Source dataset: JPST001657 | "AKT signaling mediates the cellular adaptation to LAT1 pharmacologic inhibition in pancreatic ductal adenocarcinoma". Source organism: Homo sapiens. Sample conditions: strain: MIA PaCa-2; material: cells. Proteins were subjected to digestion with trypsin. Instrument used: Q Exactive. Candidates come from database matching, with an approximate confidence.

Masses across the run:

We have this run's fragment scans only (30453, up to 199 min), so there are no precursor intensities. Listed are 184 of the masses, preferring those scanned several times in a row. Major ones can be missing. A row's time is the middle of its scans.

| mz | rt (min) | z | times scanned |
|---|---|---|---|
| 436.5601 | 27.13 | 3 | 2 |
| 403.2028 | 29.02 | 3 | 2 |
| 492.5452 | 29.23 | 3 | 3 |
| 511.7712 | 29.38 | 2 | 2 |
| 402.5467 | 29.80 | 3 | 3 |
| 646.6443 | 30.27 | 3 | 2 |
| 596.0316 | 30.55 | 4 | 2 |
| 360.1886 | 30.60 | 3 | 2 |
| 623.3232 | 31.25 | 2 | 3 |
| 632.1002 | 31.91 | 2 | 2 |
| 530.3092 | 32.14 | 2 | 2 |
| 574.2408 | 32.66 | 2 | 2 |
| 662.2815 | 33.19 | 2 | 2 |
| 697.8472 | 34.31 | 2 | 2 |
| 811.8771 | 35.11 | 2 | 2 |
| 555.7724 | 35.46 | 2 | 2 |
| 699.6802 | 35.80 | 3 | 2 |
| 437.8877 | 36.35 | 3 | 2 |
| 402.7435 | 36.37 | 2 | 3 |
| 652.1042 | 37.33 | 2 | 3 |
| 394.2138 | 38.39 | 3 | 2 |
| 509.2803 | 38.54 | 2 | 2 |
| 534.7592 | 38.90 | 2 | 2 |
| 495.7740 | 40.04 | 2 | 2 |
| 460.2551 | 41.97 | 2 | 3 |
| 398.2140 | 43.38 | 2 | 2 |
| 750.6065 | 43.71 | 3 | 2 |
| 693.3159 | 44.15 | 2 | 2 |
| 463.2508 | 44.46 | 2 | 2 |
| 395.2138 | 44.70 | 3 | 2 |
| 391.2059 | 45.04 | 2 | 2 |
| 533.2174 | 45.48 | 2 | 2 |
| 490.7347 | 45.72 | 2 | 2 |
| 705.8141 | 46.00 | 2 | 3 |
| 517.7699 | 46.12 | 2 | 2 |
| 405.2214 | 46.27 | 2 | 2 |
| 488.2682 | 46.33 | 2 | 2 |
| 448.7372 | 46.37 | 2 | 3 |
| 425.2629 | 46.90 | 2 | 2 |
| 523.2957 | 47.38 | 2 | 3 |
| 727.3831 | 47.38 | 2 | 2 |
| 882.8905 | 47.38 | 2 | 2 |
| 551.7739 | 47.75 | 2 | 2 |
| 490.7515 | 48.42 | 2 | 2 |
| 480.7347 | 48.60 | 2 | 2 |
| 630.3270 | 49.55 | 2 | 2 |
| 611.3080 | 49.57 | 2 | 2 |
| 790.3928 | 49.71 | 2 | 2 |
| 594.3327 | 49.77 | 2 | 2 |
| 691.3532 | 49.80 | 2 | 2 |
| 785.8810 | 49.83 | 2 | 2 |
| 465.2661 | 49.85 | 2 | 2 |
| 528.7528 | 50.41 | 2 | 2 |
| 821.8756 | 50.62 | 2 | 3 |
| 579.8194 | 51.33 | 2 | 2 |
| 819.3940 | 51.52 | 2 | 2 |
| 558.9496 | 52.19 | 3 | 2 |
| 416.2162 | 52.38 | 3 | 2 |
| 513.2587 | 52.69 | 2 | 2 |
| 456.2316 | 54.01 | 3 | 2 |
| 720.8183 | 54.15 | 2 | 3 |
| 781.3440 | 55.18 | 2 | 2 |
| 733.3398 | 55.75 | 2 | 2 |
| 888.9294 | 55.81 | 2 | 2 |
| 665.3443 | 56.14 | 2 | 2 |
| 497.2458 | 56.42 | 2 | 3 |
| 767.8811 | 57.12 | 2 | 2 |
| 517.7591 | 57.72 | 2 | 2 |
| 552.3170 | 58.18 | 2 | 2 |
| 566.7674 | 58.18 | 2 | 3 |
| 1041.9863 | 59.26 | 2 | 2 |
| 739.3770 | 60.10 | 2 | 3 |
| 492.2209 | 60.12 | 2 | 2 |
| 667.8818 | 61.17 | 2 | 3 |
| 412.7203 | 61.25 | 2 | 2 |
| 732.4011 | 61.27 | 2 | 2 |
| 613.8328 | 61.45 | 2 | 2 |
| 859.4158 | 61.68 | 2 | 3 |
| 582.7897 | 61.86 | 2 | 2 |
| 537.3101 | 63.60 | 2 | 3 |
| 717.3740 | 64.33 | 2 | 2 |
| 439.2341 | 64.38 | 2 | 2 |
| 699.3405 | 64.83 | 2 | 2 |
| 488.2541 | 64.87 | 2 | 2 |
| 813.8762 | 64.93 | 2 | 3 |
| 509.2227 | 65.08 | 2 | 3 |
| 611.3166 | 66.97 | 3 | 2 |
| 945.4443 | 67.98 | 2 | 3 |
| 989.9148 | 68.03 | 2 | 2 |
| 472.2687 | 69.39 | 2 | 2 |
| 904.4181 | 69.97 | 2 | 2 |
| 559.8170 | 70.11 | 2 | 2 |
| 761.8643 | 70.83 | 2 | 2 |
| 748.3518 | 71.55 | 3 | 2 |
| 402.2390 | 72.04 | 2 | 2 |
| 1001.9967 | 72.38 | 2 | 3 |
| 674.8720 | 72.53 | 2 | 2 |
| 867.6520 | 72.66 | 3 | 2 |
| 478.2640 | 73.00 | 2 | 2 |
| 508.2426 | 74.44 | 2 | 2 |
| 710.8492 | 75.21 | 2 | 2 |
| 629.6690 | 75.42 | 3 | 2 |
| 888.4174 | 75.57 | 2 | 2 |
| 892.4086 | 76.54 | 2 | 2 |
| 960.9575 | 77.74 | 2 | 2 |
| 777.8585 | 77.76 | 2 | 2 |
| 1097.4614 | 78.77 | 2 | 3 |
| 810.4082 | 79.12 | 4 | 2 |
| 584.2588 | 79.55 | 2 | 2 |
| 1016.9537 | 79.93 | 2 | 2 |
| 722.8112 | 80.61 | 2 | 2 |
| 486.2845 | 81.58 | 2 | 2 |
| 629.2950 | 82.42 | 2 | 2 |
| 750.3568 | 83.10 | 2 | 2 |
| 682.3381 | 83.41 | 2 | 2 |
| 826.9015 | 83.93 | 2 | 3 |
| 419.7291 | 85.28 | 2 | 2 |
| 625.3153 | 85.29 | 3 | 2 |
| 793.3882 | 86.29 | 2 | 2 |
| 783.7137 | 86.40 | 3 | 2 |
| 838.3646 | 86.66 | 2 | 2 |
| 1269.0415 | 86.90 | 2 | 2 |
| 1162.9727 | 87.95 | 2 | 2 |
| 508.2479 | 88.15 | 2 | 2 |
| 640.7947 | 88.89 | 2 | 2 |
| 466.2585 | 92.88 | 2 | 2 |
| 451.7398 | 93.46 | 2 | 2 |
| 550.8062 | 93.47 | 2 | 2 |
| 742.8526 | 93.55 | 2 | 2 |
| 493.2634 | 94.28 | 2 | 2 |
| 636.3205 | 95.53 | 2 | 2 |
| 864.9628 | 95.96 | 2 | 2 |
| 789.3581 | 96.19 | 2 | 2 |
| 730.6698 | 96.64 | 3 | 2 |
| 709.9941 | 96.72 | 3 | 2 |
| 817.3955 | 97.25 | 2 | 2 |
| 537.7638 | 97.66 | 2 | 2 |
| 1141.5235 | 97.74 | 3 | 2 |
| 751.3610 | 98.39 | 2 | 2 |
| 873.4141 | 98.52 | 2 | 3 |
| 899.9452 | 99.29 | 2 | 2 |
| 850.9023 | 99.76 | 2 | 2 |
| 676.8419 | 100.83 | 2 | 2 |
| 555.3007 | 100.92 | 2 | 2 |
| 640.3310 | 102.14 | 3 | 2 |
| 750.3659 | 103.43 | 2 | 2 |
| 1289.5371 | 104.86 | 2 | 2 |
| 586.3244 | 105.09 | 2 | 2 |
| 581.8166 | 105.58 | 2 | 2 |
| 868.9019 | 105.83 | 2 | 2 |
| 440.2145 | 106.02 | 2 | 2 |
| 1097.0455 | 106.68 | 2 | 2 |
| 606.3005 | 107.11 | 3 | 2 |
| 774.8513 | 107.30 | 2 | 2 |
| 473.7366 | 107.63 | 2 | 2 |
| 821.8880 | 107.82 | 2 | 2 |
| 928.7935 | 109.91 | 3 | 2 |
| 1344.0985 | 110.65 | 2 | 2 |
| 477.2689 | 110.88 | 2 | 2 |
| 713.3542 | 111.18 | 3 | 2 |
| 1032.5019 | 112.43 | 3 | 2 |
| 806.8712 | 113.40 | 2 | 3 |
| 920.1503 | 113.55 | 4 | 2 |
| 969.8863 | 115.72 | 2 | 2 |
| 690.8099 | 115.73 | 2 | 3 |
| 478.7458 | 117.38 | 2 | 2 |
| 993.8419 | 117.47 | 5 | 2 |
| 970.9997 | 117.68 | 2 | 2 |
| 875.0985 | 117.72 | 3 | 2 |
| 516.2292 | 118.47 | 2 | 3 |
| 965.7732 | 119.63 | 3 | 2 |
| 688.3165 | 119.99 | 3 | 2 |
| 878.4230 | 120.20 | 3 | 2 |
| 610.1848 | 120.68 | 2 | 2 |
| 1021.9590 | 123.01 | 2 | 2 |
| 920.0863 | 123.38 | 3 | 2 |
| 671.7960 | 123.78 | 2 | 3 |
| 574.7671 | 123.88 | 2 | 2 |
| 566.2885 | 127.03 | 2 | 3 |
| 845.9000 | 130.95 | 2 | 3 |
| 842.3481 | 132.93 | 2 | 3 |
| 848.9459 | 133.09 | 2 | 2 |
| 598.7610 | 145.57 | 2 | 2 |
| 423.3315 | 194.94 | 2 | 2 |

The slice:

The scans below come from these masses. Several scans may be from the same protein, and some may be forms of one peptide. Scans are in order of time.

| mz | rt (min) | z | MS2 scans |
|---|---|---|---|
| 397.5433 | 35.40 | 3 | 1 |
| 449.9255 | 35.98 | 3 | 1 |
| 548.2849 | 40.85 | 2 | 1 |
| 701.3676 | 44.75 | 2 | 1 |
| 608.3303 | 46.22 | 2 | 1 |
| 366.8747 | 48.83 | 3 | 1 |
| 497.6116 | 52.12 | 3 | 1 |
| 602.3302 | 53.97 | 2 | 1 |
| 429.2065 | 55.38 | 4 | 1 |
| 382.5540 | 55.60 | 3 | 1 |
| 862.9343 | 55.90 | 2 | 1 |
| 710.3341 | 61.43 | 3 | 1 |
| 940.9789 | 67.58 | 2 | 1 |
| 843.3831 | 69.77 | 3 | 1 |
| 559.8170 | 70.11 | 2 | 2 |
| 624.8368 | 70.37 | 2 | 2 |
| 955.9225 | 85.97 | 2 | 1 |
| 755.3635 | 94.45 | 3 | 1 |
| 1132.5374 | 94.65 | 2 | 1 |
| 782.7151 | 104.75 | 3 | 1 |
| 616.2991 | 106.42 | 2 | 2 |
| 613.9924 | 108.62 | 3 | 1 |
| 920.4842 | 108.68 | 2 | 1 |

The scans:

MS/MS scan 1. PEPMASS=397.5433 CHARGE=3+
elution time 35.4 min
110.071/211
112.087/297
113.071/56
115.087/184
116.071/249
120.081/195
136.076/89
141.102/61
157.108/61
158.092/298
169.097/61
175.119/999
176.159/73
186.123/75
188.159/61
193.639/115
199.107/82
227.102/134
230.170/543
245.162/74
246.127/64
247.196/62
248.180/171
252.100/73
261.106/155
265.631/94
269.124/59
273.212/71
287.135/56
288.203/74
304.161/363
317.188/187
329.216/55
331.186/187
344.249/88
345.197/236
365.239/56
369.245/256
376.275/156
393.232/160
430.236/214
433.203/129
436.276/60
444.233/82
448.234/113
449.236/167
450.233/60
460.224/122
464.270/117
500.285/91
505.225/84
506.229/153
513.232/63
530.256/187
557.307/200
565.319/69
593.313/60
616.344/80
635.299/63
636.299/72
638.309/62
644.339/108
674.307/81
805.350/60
Possible identities:
1) (tmt)-RMGSPEER [99%]
Peak labels:
- 112.087: immonium R-NH3
- 157.108: y1-H2O+
- 158.092: y1-NH3+
- 175.119: y1+
- 193.639: b1++
- 230.170: whole tag
- 265.631: y4++
- 269.124: y7+++
- 287.135: y2-NH3+
- 304.161: y2+
- 331.186: b4++
- 433.203: y3+
- 444.233: b6++
- 500.285: b2-NH3+
- 513.232: y4-NH3+
- 530.256: y4+
- 557.307: b3-NH3+
- 644.339: b4-NH3+
- 674.307: y6+
- 805.350: y7+

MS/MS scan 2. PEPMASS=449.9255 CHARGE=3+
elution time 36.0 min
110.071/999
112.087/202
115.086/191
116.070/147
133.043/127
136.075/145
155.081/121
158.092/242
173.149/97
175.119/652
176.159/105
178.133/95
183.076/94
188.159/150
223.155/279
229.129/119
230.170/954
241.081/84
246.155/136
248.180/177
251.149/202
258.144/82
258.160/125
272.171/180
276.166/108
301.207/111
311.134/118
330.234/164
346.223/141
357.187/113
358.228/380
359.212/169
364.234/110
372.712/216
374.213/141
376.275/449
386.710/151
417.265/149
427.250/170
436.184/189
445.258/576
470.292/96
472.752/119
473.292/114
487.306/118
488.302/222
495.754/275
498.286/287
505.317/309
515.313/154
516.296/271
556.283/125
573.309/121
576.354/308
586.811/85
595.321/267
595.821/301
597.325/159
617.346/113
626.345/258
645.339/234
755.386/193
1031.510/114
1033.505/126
Possible identities:
1) (tmt)-ERQEAEK(tmt) [80%]
Peak labels:
- 112.087: immonium R-NH3
- 230.170: whole tag
- 258.160: b2++
- 359.212: b1+
- 376.275: y1+
- 386.710: b4++
- 487.306: y2-H2O+
- 498.286: b2-NH3+
- 505.317: y2+
- 515.313: b2+
- 576.354: y3+
- 626.345: b3-NH3+
- 755.386: b4-NH3+

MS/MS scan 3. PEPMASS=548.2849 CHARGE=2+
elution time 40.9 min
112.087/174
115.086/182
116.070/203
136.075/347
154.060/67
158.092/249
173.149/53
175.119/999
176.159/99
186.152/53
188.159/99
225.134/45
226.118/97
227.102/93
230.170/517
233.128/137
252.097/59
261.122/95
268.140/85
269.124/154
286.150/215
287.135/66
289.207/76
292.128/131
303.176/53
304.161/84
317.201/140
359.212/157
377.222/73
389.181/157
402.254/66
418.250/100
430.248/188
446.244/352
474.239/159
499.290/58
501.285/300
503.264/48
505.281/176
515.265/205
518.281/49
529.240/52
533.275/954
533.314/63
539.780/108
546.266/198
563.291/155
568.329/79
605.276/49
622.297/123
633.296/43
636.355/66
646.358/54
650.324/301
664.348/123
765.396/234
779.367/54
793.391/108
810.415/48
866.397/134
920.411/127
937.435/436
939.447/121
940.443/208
Possible identities:
1) (tmt)-SESPYQR [98%]
Peak labels:
- 112.087: immonium R-NH3
- 136.075: immonium Y
- 158.092: y1-NH3+
- 175.119: y1+
- 230.170: whole tag
- 233.128: internal PY-CO
- 261.122: internal PY
- 286.150: y2-NH3+
- 289.207: a1+
- 292.128: internal YQ
- 303.176: y2+
- 317.201: b1+
- 389.181: internal PYQ
- 418.250: a2+
- 446.244: b2+
- 505.281: a3+
- 515.265: b3-H2O+
- 533.275: b3+
- 546.266: y4-NH3+
- 563.291: y4+
- 633.296: y5-NH3+
- 650.324: y5+
- 765.396: a5+
- 779.367: y6+
- 793.391: b5+

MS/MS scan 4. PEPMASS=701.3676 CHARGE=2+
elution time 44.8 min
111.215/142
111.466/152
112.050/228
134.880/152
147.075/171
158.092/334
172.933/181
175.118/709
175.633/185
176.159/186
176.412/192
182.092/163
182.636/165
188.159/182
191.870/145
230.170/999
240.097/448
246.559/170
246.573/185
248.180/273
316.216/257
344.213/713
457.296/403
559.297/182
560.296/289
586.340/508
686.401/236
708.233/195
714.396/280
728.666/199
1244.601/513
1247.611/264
Possible identities:
1) (tmt)-NLEQEQQQR [85%]
Peak labels:
- 158.092: y1-NH3+
- 175.118: y1+
- 230.170: whole tag
- 316.216: a1+
- 344.213: b1+
- 457.296: b2+
- 559.297: y4+
- 586.340: b3+
- 686.401: a4+
- 714.396: b4+

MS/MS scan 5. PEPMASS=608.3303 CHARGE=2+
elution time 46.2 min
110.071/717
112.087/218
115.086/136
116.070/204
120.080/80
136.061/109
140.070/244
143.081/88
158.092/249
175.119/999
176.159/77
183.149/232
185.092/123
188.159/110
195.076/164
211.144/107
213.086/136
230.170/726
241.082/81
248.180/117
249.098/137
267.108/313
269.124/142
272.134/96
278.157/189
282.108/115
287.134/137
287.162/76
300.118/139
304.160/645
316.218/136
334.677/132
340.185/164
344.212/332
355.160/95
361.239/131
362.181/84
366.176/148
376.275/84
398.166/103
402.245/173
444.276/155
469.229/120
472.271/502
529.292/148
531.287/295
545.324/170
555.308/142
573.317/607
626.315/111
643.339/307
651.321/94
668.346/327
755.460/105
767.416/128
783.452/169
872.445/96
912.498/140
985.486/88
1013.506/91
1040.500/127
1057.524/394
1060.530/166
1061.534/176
Possible identities:
1) (tmt)-NQTPIEER [99%]
Peak labels:
- 112.087: immonium R-NH3
- 158.092: y1-NH3+
- 175.119: y1+
- 230.170: whole tag
- 287.134: y2-NH3+
- 304.160: y2+
- 316.218: a1+
- 340.185: internal PIE
- 344.212: b1+
- 444.276: a2+
- 469.229: internal PIEE
- 472.271: b2+
- 545.324: a3+
- 555.308: b3-H2O+
- 573.317: b3+
- 626.315: y5-NH3+
- 643.339: y5+
- 755.460: a5+
- 783.452: b5+
- 872.445: y7+
- 912.498: b6+

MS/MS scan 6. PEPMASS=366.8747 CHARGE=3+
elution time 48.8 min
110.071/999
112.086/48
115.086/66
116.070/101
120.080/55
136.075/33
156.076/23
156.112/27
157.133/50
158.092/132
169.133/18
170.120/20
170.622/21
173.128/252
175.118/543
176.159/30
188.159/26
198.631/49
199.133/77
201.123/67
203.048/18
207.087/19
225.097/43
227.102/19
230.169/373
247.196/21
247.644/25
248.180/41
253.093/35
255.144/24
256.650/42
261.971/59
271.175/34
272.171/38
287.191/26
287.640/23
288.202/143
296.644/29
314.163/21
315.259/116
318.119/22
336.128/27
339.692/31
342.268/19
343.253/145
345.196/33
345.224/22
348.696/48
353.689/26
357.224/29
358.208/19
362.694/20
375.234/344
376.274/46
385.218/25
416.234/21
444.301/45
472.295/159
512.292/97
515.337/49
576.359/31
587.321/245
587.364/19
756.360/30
Possible identities:
1) (tmt)-LEDHSIR [60%]
2) (tmt)-IEDHSIR [30%]
These differ only by I and L, which have the same mass.
Peak labels (first sequence):
- 110.071: immonium H
- 112.086: immonium R-NH3
- 158.092: y1-NH3+
- 173.128: internal SI-CO
- 175.118: y1+
- 201.123: internal SI
- 207.087: internal HS-H2O
- 225.097: internal HS
- 230.169: whole tag
- 247.644: y4-H2O++
- 253.093: internal DH
- 256.650: y4++
- 271.175: y2-NH3+
- 288.202: y2+
- 314.163: y5++
- 315.259: a1+
- 343.253: b1+
- 353.689: b4-H2O++
- 357.224: y3-H2O+
- 358.208: y3-NH3+
- 362.694: b4++
- 375.234: y3+
- 444.301: a2+
- 472.295: b2+
- 512.292: y4+
- 587.321: b3+
- 756.360: y6+

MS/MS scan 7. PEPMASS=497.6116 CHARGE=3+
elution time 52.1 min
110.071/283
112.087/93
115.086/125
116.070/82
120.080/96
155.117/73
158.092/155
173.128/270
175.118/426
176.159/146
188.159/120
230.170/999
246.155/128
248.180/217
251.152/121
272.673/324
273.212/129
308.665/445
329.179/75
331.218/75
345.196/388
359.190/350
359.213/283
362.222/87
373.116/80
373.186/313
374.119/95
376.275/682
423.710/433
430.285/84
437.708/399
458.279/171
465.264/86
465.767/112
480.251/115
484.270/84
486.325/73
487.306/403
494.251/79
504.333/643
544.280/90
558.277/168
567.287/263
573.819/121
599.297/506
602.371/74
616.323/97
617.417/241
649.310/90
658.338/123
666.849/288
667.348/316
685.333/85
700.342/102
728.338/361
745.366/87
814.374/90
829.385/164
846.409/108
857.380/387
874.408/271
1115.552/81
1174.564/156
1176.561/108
Possible identities:
1) (tmt)-DRDEEIQK(tmt) [99%]
Peak labels:
- 112.087: immonium R-NH3
- 230.170: whole tag
- 251.152: b2++
- 308.665: b3++
- 345.196: b1+
- 373.186: b4++
- 374.119: internal DEE
- 376.275: y1+
- 437.708: b5++
- 484.270: b2-NH3+
- 486.325: y2-H2O+
- 487.306: y2-NH3+
- 494.251: b6++
- 504.333: y2+
- 558.277: b7++
- 573.819: y7++
- 599.297: b3-NH3+
- 616.323: b3+
- 617.417: y3+
- 728.338: b4-NH3+
- 745.366: b4+
- 846.409: a5+
- 857.380: b5-NH3+
- 874.408: b5+
- 1115.552: b7+

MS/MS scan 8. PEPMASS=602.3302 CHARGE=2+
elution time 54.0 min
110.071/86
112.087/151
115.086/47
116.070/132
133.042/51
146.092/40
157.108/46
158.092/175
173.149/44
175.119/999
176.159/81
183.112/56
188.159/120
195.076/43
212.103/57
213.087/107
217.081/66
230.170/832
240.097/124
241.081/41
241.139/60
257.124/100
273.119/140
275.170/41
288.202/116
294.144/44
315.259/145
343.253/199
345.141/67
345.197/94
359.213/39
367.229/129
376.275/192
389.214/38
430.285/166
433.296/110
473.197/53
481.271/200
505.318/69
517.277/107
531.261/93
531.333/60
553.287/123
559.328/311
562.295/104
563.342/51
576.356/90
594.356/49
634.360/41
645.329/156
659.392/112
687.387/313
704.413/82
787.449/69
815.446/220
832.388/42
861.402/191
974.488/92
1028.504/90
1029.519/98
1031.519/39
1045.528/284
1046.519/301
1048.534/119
Possible identities:
1) (tmt)-LSEQQVDR [99%]
Peak labels:
- 112.087: immonium R-NH3
- 157.108: y1-H2O+
- 158.092: y1-NH3+
- 175.119: y1+
- 230.170: whole tag
- 273.119: y2-NH3+
- 315.259: a1+
- 343.253: b1+
- 345.141: internal SEQ
- 389.214: y3+
- 430.285: b2+
- 473.197: internal SEQQ
- 517.277: y4+
- 531.333: a3+
- 559.328: b3+
- 645.329: y5+
- 659.392: a4+
- 687.387: b4+
- 787.449: a5+
- 815.446: b5+
- 861.402: y7+

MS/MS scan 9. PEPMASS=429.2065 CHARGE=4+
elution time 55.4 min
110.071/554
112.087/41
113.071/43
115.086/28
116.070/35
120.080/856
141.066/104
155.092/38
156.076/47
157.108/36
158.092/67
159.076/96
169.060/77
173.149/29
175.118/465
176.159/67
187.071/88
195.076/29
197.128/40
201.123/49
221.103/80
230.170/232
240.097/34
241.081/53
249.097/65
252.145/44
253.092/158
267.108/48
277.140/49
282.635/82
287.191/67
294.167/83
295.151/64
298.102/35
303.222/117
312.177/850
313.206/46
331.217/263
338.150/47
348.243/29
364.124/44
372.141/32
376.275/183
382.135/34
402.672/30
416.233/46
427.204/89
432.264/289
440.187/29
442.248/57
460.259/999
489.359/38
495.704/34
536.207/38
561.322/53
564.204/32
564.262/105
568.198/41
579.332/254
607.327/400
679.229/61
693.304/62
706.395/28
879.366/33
Possible identities:
1) (tmt)-TEFVEGEEHDHR [99%]
Peak labels:
- 110.071: immonium H
- 112.087: immonium R-NH3
- 120.080: immonium F
- 157.108: y1-H2O+
- 158.092: y1-NH3+
- 159.076: internal EG-CO
- 169.060: internal EG-H2O
- 175.118: y1+
- 187.071: internal EG
- 230.170: whole tag
- 249.097: internal EH-H2O
- 253.092: internal HD
- 267.108: internal EH
- 282.635: y4++
- 294.167: y2-H2O+
- 295.151: y2-NH3+
- 303.222: a1+
- 312.177: y2+
- 331.217: b1+
- 338.150: y5-H2O++
- 364.124: internal EHD-H2O
- 382.135: internal EHD
- 402.672: y6-H2O++
- 427.204: y3+
- 432.264: a2+
- 440.187: y7++
- 442.248: b2-H2O+
- 460.259: b2+
- 495.704: y8-H2O++
- 564.262: y4+
- 579.332: a3+
- 607.327: b3+
- 693.304: y5+
- 706.395: b4+
- 879.366: y7+

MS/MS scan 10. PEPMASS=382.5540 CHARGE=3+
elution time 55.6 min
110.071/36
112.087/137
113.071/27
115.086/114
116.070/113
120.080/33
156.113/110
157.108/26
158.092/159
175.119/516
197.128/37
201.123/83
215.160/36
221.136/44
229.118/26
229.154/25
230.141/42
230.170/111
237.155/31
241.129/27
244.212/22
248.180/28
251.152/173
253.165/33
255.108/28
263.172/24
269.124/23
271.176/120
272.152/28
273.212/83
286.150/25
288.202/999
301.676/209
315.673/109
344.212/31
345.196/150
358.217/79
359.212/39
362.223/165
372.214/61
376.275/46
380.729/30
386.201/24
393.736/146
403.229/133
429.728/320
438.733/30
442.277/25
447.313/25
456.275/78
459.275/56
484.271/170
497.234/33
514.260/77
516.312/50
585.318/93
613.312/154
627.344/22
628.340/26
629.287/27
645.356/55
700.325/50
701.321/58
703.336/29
Possible identities:
1) (tmt)-DRELDLR [99%]
Peak labels:
- 112.087: immonium R-NH3
- 157.108: y1-H2O+
- 158.092: y1-NH3+
- 175.119: y1+
- 201.123: internal LD-CO
- 229.118: internal LD
- 230.170: whole tag
- 251.152: b2++
- 271.176: y2-NH3+
- 286.150: internal RE
- 288.202: y2+
- 315.673: b3++
- 345.196: b1+
- 372.214: b4++
- 386.201: y3-NH3+
- 403.229: y3+
- 429.728: b5++
- 484.271: b2-NH3+
- 514.260: internal RELD
- 516.312: y4+
- 613.312: b3-NH3+
- 627.344: y5-H2O+
- 645.356: y5+

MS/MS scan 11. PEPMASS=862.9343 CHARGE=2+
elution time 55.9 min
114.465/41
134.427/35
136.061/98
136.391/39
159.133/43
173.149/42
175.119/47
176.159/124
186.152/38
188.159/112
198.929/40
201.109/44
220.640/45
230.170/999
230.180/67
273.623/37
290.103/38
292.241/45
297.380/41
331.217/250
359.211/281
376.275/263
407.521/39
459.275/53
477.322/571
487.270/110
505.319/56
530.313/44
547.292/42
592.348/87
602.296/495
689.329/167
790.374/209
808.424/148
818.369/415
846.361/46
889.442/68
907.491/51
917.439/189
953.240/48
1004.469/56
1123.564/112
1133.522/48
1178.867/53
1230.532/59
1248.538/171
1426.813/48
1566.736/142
Possible identities:
1) (tmt)-EQDSEVSEDTK(tmt) [99%]
Peak labels:
- 230.170: whole tag
- 331.217: a1+
- 359.211: b1+
- 376.275: y1+
- 459.275: a2+
- 477.322: y2+
- 487.270: b2+
- 592.348: y3+
- 602.296: b3+
- 689.329: b4+
- 790.374: a5+
- 808.424: y5+
- 818.369: b5+
- 889.442: a6+
- 907.491: y6+
- 917.439: b6+
- 1004.469: b7+
- 1123.564: y8+
- 1133.522: b8+
- 1230.532: b9-H2O+
- 1248.538: b9+

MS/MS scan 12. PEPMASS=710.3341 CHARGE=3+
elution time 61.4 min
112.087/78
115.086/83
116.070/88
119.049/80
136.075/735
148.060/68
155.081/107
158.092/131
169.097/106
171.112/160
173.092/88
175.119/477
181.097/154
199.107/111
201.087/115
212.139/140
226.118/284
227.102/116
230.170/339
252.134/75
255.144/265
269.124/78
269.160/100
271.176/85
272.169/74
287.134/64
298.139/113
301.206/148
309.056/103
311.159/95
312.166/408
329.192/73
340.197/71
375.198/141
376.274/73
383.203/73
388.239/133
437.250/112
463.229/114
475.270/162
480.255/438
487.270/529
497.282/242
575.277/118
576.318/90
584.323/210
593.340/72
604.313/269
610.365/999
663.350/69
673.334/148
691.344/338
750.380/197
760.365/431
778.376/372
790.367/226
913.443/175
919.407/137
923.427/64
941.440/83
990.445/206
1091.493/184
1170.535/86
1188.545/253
Possible identities:
1) (tmt)-ASSESSYPTAESQAEAER [99%]
Peak labels:
- 112.087: immonium R-NH3
- 136.075: immonium Y
- 155.081: internal TA-H2O
- 158.092: y1-NH3+
- 171.112: internal PT-CO
- 173.092: internal TA
- 175.119: y1+
- 181.097: internal PT-H2O
- 199.107: internal PT
- 201.087: internal AE
- 230.170: whole tag
- 287.134: y2-NH3+
- 301.206: b1+
- 375.198: y3+
- 388.239: b2+
- 475.270: b3+
- 575.277: y5+
- 576.318: a4+
- 604.313: b4+
- 663.350: a5+
- 673.334: b5-H2O+
- 691.344: b5+
- 750.380: a6+
- 760.365: b6-H2O+
- 778.376: b6+
- 790.367: y7+
- 913.443: a7+
- 919.407: y8+
- 923.427: b7-H2O+
- 941.440: b7+
- 990.445: y9+
- 1091.493: y10+
- 1170.535: y11-H2O+
- 1188.545: y11+

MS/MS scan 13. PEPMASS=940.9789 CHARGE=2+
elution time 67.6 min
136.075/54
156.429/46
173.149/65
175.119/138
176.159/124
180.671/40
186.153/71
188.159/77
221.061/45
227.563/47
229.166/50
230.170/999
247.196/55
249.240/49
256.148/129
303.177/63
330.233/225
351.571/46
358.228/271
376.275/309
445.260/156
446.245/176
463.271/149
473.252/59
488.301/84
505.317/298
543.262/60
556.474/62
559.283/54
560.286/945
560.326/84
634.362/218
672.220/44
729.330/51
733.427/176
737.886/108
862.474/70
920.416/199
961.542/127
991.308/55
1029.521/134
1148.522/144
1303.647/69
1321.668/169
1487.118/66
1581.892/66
Possible identities:
1) (tmt)-QSN(deam)ASSDVEVEEK(tmt) [98%]
Peak labels:
- 230.170: whole tag
- 330.233: a1+
- 358.228: b1+
- 376.275: y1+
- 445.260: b2+
- 505.317: y2+
- 543.262: b3-NH3+
- 560.286: b3+
- 634.362: y3+
- 733.427: y4+
- 862.474: y5+
- 920.416: b7+
- 961.542: y6+
- 1148.522: b9+
- 1303.647: y10-H2O+
- 1321.668: y10+

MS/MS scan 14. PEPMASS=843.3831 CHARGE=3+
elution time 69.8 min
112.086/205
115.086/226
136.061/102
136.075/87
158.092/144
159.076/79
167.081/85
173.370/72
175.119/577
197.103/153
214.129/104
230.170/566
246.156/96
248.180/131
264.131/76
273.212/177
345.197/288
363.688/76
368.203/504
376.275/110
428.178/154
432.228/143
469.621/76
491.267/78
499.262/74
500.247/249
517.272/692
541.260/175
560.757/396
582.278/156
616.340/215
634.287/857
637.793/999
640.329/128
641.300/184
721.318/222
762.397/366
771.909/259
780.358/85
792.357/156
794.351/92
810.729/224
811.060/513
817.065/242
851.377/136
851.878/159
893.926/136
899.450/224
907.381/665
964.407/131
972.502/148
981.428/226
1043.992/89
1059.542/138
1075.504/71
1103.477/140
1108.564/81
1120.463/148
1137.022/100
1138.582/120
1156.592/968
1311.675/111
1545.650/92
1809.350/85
Possible identities:
1) (tmt)-DSSDSADGRAT(ph)PSENLVPSSAR [99%]
Peak labels:
- 112.086: immonium R-NH3
- 158.092: y1-NH3+
- 159.076: internal SA
- 175.119: y1+
- 214.129: internal GR
- 230.170: whole tag
- 246.156: y2+
- 345.197: b1+
- 428.178: internal PSEN
- 432.228: b2+
- 491.267: a3+
- 499.262: y5-H2O+
- 500.247: y5-NH3+
- 517.272: y5+
- 541.260: internal PSENL
- 560.757: b9++
- 616.340: y6+
- 634.287: b4+
- 637.793: b11-H3PO4++
- 640.329: internal PSENLV
- 721.318: b5+
- 762.397: y15-H3PO4++
- 792.357: b6+
- 794.351: b14-H3PO4++
- 810.729: p-H3PO4+++
- 811.060: p-H3PO4+++ M+1
- 851.377: b15-H3PO4++
- 851.878: b15-H3PO4++ M+1
- 907.381: b7+
- 964.407: b8+
- 972.502: y9+
- 1059.542: y10+
- 1103.477: b9-NH3+
- 1138.582: y11-H2O+
- 1156.592: y11+

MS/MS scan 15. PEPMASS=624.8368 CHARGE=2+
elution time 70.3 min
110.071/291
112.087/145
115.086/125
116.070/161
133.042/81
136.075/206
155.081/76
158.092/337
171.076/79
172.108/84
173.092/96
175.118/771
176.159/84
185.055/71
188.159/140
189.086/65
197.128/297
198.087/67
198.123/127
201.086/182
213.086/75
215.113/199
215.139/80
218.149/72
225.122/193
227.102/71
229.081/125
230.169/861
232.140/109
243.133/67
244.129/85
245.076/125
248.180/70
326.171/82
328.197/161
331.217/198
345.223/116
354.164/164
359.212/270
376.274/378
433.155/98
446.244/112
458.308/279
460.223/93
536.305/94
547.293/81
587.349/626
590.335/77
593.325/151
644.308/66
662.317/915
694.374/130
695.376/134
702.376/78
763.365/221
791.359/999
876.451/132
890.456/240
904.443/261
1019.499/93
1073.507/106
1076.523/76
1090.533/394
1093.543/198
Possible identities:
1) (tmt)-ESTDEILGR [99%]
Peak labels:
- 112.087: immonium R-NH3
- 158.092: y1-NH3+
- 171.076: internal ST-H2O
- 175.118: y1+
- 189.086: internal ST
- 215.113: y2-NH3+
- 215.139: internal EI-CO
- 225.122: internal EI-H2O
- 230.169: whole tag
- 232.140: y2+
- 243.133: internal EI
- 245.076: internal DE
- 328.197: y3-NH3+
- 331.217: a1+
- 345.223: y3+
- 359.212: b1+
- 433.155: internal STDE
- 446.244: b2+
- 458.308: y4+
- 547.293: b3+
- 587.349: y5+
- 644.308: b4-H2O+
- 662.317: b4+
- 702.376: y6+
- 763.365: a5+
- 791.359: b5+
- 876.451: a6+
- 890.456: y8+
- 904.443: b6+

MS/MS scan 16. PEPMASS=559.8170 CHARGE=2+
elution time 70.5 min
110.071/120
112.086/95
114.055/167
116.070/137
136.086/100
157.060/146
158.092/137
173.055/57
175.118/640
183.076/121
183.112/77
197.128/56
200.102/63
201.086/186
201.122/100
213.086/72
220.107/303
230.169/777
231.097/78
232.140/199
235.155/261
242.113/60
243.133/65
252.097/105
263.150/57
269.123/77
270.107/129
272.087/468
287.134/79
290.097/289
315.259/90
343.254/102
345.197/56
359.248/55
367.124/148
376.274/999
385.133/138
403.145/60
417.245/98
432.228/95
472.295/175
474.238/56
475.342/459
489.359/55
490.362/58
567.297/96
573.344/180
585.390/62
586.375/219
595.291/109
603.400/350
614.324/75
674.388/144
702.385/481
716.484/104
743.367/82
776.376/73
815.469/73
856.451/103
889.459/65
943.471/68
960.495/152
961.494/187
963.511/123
Possible identities:
1) (tmt)-LETELER [55%]
2) (tmt)-LETEIER [40%]
These differ only by I and L, which have the same mass.
Peak labels (first sequence):
- 112.086: immonium R-NH3
- 158.092: y1-NH3+
- 175.118: y1+
- 230.169: whole tag
- 287.134: y2-NH3+
- 315.259: a1+
- 343.254: b1+
- 417.245: y3+
- 472.295: b2+
- 573.344: b3+
- 674.388: a4+
- 702.385: b4+
- 776.376: y6+
- 815.469: b5+

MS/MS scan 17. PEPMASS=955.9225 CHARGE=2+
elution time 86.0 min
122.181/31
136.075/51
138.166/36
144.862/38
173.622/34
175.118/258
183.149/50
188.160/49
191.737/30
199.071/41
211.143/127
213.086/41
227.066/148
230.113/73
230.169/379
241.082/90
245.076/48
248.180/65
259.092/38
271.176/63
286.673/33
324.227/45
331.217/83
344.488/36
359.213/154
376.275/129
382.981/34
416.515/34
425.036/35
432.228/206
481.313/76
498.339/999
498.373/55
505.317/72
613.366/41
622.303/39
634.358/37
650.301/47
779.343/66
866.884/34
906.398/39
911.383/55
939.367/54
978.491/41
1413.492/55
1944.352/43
Possible identities:
1) (tmt)-SDMSEC(cam)EN(deam)DDPLLR [85%]
Peak labels:
- 175.118: y1+
- 183.149: internal PL-CO
- 211.143: internal PL
- 213.086: internal DP
- 227.066: internal EN(deam)-H2O
- 230.169: whole tag
- 245.076: internal EN(deam)
- 271.176: y2-NH3+
- 324.227: internal PLL
- 432.228: b2+
- 481.313: y4-NH3+
- 498.339: y4+
- 613.366: y5+
- 622.303: a4+
- 650.301: b4+
- 779.343: b5+
- 911.383: a6+
- 939.367: b6+
- 1413.492: b10+

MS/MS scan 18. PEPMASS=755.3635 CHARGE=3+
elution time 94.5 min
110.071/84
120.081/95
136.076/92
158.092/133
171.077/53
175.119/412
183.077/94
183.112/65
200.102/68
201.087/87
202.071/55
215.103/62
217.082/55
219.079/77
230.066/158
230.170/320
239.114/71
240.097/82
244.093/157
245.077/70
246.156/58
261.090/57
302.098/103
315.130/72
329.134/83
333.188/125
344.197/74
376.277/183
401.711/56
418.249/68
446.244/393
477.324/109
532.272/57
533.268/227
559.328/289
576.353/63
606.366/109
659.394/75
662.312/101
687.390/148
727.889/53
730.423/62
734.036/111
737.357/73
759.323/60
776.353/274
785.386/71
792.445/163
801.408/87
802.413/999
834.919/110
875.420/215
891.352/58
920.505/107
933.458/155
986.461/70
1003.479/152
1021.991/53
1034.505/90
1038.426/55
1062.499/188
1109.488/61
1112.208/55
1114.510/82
Possible identities:
1) (tmt)-SELQDMEAQQVNEAESAR [99%]
Peak labels:
- 158.092: y1-NH3+
- 175.119: y1+
- 183.077: internal EA-H2O
- 200.102: internal AQ
- 201.087: internal EA
- 217.082: internal ES
- 230.170: whole tag
- 244.093: internal QD
- 246.156: y2+
- 261.090: internal ME
- 315.130: internal NEA
- 333.188: y3+
- 418.249: a2+
- 446.244: b2+
- 533.268: y5+
- 559.328: b3+
- 659.394: a4+
- 662.312: y6+
- 687.390: b4+
- 759.323: y7-NH3+
- 776.353: y7+
- 785.386: b5-NH3+
- 802.413: b5+
- 875.420: y8+
- 933.458: b6+
- 986.461: y9-NH3+
- 1003.479: y9+
- 1034.505: a7+
- 1062.499: b7+
- 1114.510: y10-NH3+

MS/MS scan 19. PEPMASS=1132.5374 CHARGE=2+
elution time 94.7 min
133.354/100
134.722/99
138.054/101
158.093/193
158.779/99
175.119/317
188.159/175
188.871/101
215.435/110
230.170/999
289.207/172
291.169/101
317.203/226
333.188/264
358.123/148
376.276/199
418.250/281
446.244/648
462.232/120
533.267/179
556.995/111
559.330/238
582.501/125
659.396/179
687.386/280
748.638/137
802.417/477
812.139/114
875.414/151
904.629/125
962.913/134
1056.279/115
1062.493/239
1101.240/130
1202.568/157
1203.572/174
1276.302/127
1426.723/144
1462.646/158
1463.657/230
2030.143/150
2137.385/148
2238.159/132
Same neutral mass as scan 18, in a different charge state and at about the same time. Shared peaks include scan 18's b3+, b4+, b5+, b7+, y1+, y3+, y5+ and y8+.
Possible identities:
1) (tmt)-SELQDMEAQQVNEAESAR [99%]
Peak labels:
- 158.093: y1-NH3+
- 175.119: y1+
- 230.170: whole tag
- 289.207: a1+
- 317.203: b1+
- 333.188: y3+
- 418.250: a2+
- 446.244: b2+
- 462.232: y4+
- 533.267: y5+
- 559.330: b3+
- 659.396: a4+
- 687.386: b4+
- 802.417: b5+
- 875.414: y8+
- 1062.493: b7+
- 1202.568: y11+
- 1203.572: y11+ M+1
- 1462.646: y13+
- 1463.657: y13+ M+1

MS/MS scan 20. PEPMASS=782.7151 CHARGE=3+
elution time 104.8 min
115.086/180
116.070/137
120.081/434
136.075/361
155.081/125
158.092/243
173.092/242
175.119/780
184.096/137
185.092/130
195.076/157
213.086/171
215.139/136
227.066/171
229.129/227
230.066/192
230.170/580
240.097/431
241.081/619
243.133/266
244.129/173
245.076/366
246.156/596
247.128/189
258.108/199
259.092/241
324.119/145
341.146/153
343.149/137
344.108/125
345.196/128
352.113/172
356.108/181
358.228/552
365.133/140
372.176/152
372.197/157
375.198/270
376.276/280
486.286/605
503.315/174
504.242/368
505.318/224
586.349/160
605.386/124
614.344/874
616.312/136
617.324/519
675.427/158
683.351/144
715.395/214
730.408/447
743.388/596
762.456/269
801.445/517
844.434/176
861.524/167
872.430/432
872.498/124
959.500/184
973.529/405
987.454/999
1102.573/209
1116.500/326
Possible identities:
1) (tmt)-QQQEEDEQETAALLEEAR [99%]
Peak labels:
- 155.081: internal TA-H2O
- 158.092: y1-NH3+
- 173.092: internal TA
- 175.119: y1+
- 215.139: internal LE-CO
- 227.066: internal ED-H2O
- 229.129: y2-NH3+
- 230.170: whole tag
- 240.097: internal QE-H2O
- 241.081: internal EE-H2O
- 243.133: internal LE
- 244.129: internal TAA
- 245.076: internal ED
- 246.156: y2+
- 258.108: internal QE
- 259.092: internal EE
- 358.228: b1+
- 372.176: internal LEE
- 375.198: y3+
- 486.286: b2+
- 504.242: y4+
- 586.349: a3+
- 614.344: b3+
- 617.324: y5+
- 715.395: a4+
- 730.408: y6+
- 743.388: b4+
- 801.445: y7+
- 844.434: a5+
- 872.430: b5+
- 973.529: y9+
- 987.454: b6+
- 1102.573: y10+
- 1116.500: b7+

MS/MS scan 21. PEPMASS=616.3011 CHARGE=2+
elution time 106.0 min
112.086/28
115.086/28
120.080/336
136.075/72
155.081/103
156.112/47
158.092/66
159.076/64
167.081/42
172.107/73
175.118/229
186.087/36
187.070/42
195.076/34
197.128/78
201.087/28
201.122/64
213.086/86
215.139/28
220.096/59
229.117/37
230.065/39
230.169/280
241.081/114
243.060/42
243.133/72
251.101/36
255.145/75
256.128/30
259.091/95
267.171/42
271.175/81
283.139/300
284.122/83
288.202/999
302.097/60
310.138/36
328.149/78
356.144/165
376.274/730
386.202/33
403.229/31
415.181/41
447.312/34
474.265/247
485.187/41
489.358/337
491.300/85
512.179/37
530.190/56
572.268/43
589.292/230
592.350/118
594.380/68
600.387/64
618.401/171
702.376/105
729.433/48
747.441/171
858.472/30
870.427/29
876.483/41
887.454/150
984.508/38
Possible identities: unassigned

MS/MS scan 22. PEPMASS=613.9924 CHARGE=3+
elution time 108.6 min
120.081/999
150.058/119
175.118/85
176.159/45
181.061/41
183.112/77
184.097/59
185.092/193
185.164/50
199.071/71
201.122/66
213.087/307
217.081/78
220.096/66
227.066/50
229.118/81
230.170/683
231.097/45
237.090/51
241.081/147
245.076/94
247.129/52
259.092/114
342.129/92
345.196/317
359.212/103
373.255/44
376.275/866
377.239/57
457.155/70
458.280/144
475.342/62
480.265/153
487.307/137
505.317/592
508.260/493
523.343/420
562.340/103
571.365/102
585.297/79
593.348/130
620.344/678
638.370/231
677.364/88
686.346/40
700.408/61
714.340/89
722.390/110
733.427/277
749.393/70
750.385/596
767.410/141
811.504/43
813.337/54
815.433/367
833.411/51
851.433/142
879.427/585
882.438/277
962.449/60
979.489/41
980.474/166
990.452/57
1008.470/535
Possible identities:
1) (tmt)-DYIEEEVIDEK(tmt) [99%]
Peak labels:
- 201.122: internal EV-CO
- 217.081: internal DE-CO
- 227.066: internal DE-H2O
- 229.118: internal EV
- 230.170: whole tag
- 231.097: internal EE-CO
- 241.081: internal EE-H2O
- 245.076: internal DE
- 259.092: internal EE
- 345.196: b1+
- 376.275: y1+
- 480.265: a2+
- 487.307: y2-H2O+
- 505.317: y2+
- 508.260: b2+
- 593.348: a3+
- 620.344: y3+
- 722.390: a4+
- 733.427: y4+
- 750.385: b4+
- 851.433: a5+
- 879.427: b5+
- 980.474: a6+
- 990.452: b6-H2O+
- 1008.470: b6+

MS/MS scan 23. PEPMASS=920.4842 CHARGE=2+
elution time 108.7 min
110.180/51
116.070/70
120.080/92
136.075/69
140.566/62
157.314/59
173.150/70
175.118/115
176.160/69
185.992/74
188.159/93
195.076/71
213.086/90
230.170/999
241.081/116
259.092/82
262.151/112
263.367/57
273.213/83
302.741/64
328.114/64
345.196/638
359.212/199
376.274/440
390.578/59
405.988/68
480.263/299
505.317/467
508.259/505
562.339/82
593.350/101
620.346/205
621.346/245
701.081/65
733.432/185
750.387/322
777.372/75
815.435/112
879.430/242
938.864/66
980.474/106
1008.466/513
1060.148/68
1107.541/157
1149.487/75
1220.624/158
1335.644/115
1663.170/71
Same neutral mass as scan 22, at another charge and at about the same time. Recurring here: scan 22's b2+, b4+, b5+, b6+, y1+, y2+, y3+ and y4+.
Possible identities:
1) (tmt)-DYIEEEVIDEK(tmt) [99%]
Peak labels:
- 136.075: immonium Y
- 230.170: whole tag
- 241.081: internal EE-H2O
- 259.092: internal EE
- 345.196: b1+
- 376.274: y1+
- 480.263: a2+
- 505.317: y2+
- 508.259: b2+
- 593.350: a3+
- 620.346: y3+
- 621.346: b3+
- 733.432: y4+
- 750.387: b4+
- 879.430: b5+
- 980.474: a6+
- 1008.466: b6+
- 1107.541: b7+
- 1220.624: b8+
- 1335.644: b9+

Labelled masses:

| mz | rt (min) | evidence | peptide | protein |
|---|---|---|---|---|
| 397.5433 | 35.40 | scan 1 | (tmt)-RMGSPEER | RAB3GAP1 |
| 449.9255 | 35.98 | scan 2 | (tmt)-ERQEAEK(tmt) (uncertain) | SNRPA1, if the peptide is right |
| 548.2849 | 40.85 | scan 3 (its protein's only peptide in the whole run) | (tmt)-SESPYQR | IPO4 (rests on one peptide) |
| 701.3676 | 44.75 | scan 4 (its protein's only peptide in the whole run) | (tmt)-NLEQEQQQR | PTOV1 (rests on one peptide) |
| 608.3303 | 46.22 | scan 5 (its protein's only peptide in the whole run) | (tmt)-NQTPIEER | ZFP1 (rests on one peptide) |
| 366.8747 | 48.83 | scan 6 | (tmt)-LEDHSIR (I or L uncertain) | KIF14 (or a close relative) |
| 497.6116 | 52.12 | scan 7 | (tmt)-DRDEEIQK(tmt) | GOLGA5 |
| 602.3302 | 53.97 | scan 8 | (tmt)-LSEQQVDR | CARD19 |
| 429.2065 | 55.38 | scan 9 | (tmt)-TEFVEGEEHDHR | KIF14 |
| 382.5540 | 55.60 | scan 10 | (tmt)-DRELDLR | SNRPA1 |
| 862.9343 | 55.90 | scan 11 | (tmt)-EQDSEVSEDTK(tmt) | SMARCC1 |
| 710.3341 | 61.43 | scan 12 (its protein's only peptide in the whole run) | (tmt)-ASSESSYPTAESQAEAER | GLE1 (rests on one peptide) |
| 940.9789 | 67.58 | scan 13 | (tmt)-QSN(deam)ASSDVEVEEK(tmt) | PSIP1 |
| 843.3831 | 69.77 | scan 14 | (tmt)-DSSDSADGRAT(ph)PSENLVPSSAR | CPSF7 |
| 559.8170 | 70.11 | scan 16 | (tmt)-LETELER (I or L uncertain) | GOLGA5 (or a close relative) |
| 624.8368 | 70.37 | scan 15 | (tmt)-ESTDEILGR | RAB3GAP1 |
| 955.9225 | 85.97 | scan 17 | (tmt)-SDMSEC(cam)EN(deam)DDPLLR | KIF14 |
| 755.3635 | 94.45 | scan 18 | (tmt)-SELQDMEAQQVNEAESAR | GOLGA5 |
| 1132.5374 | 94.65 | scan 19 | (tmt)-SELQDMEAQQVNEAESAR | GOLGA5 |
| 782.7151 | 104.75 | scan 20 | (tmt)-QQQEEDEQETAALLEEAR | YJU2 |
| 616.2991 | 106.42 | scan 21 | no label | - |
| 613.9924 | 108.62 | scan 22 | (tmt)-DYIEEEVIDEK(tmt) | RAB3GAP1 |
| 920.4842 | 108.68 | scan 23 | (tmt)-DYIEEEVIDEK(tmt) | RAB3GAP1 |

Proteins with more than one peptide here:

- Scans 1, 15, 22 and 23: 3 peptides of Rab3 GTPase-activating protein catalytic subunit (RAB3GAP1, Q15042). These scans cover residues 339-347, 706-716 and 916-923 of its 981 residues.
- Scans 6, 9 and 17: 3 peptides of Kinesin-like protein KIF14 (KIF14, Q15058). These scans cover residues 42-55, 583-594 and 1040-1046 of its 1648 residues. 1 of the peptides could also come from a close relative.
- Scans 7, 16, 18 and 19: 3 peptides of Golgin subfamily A member 5 (GOLGA5, Q8TBA6). These scans cover residues 494-511, 531-537 and 562-569 of its 731 residues. 1 of the peptides could also come from a close relative.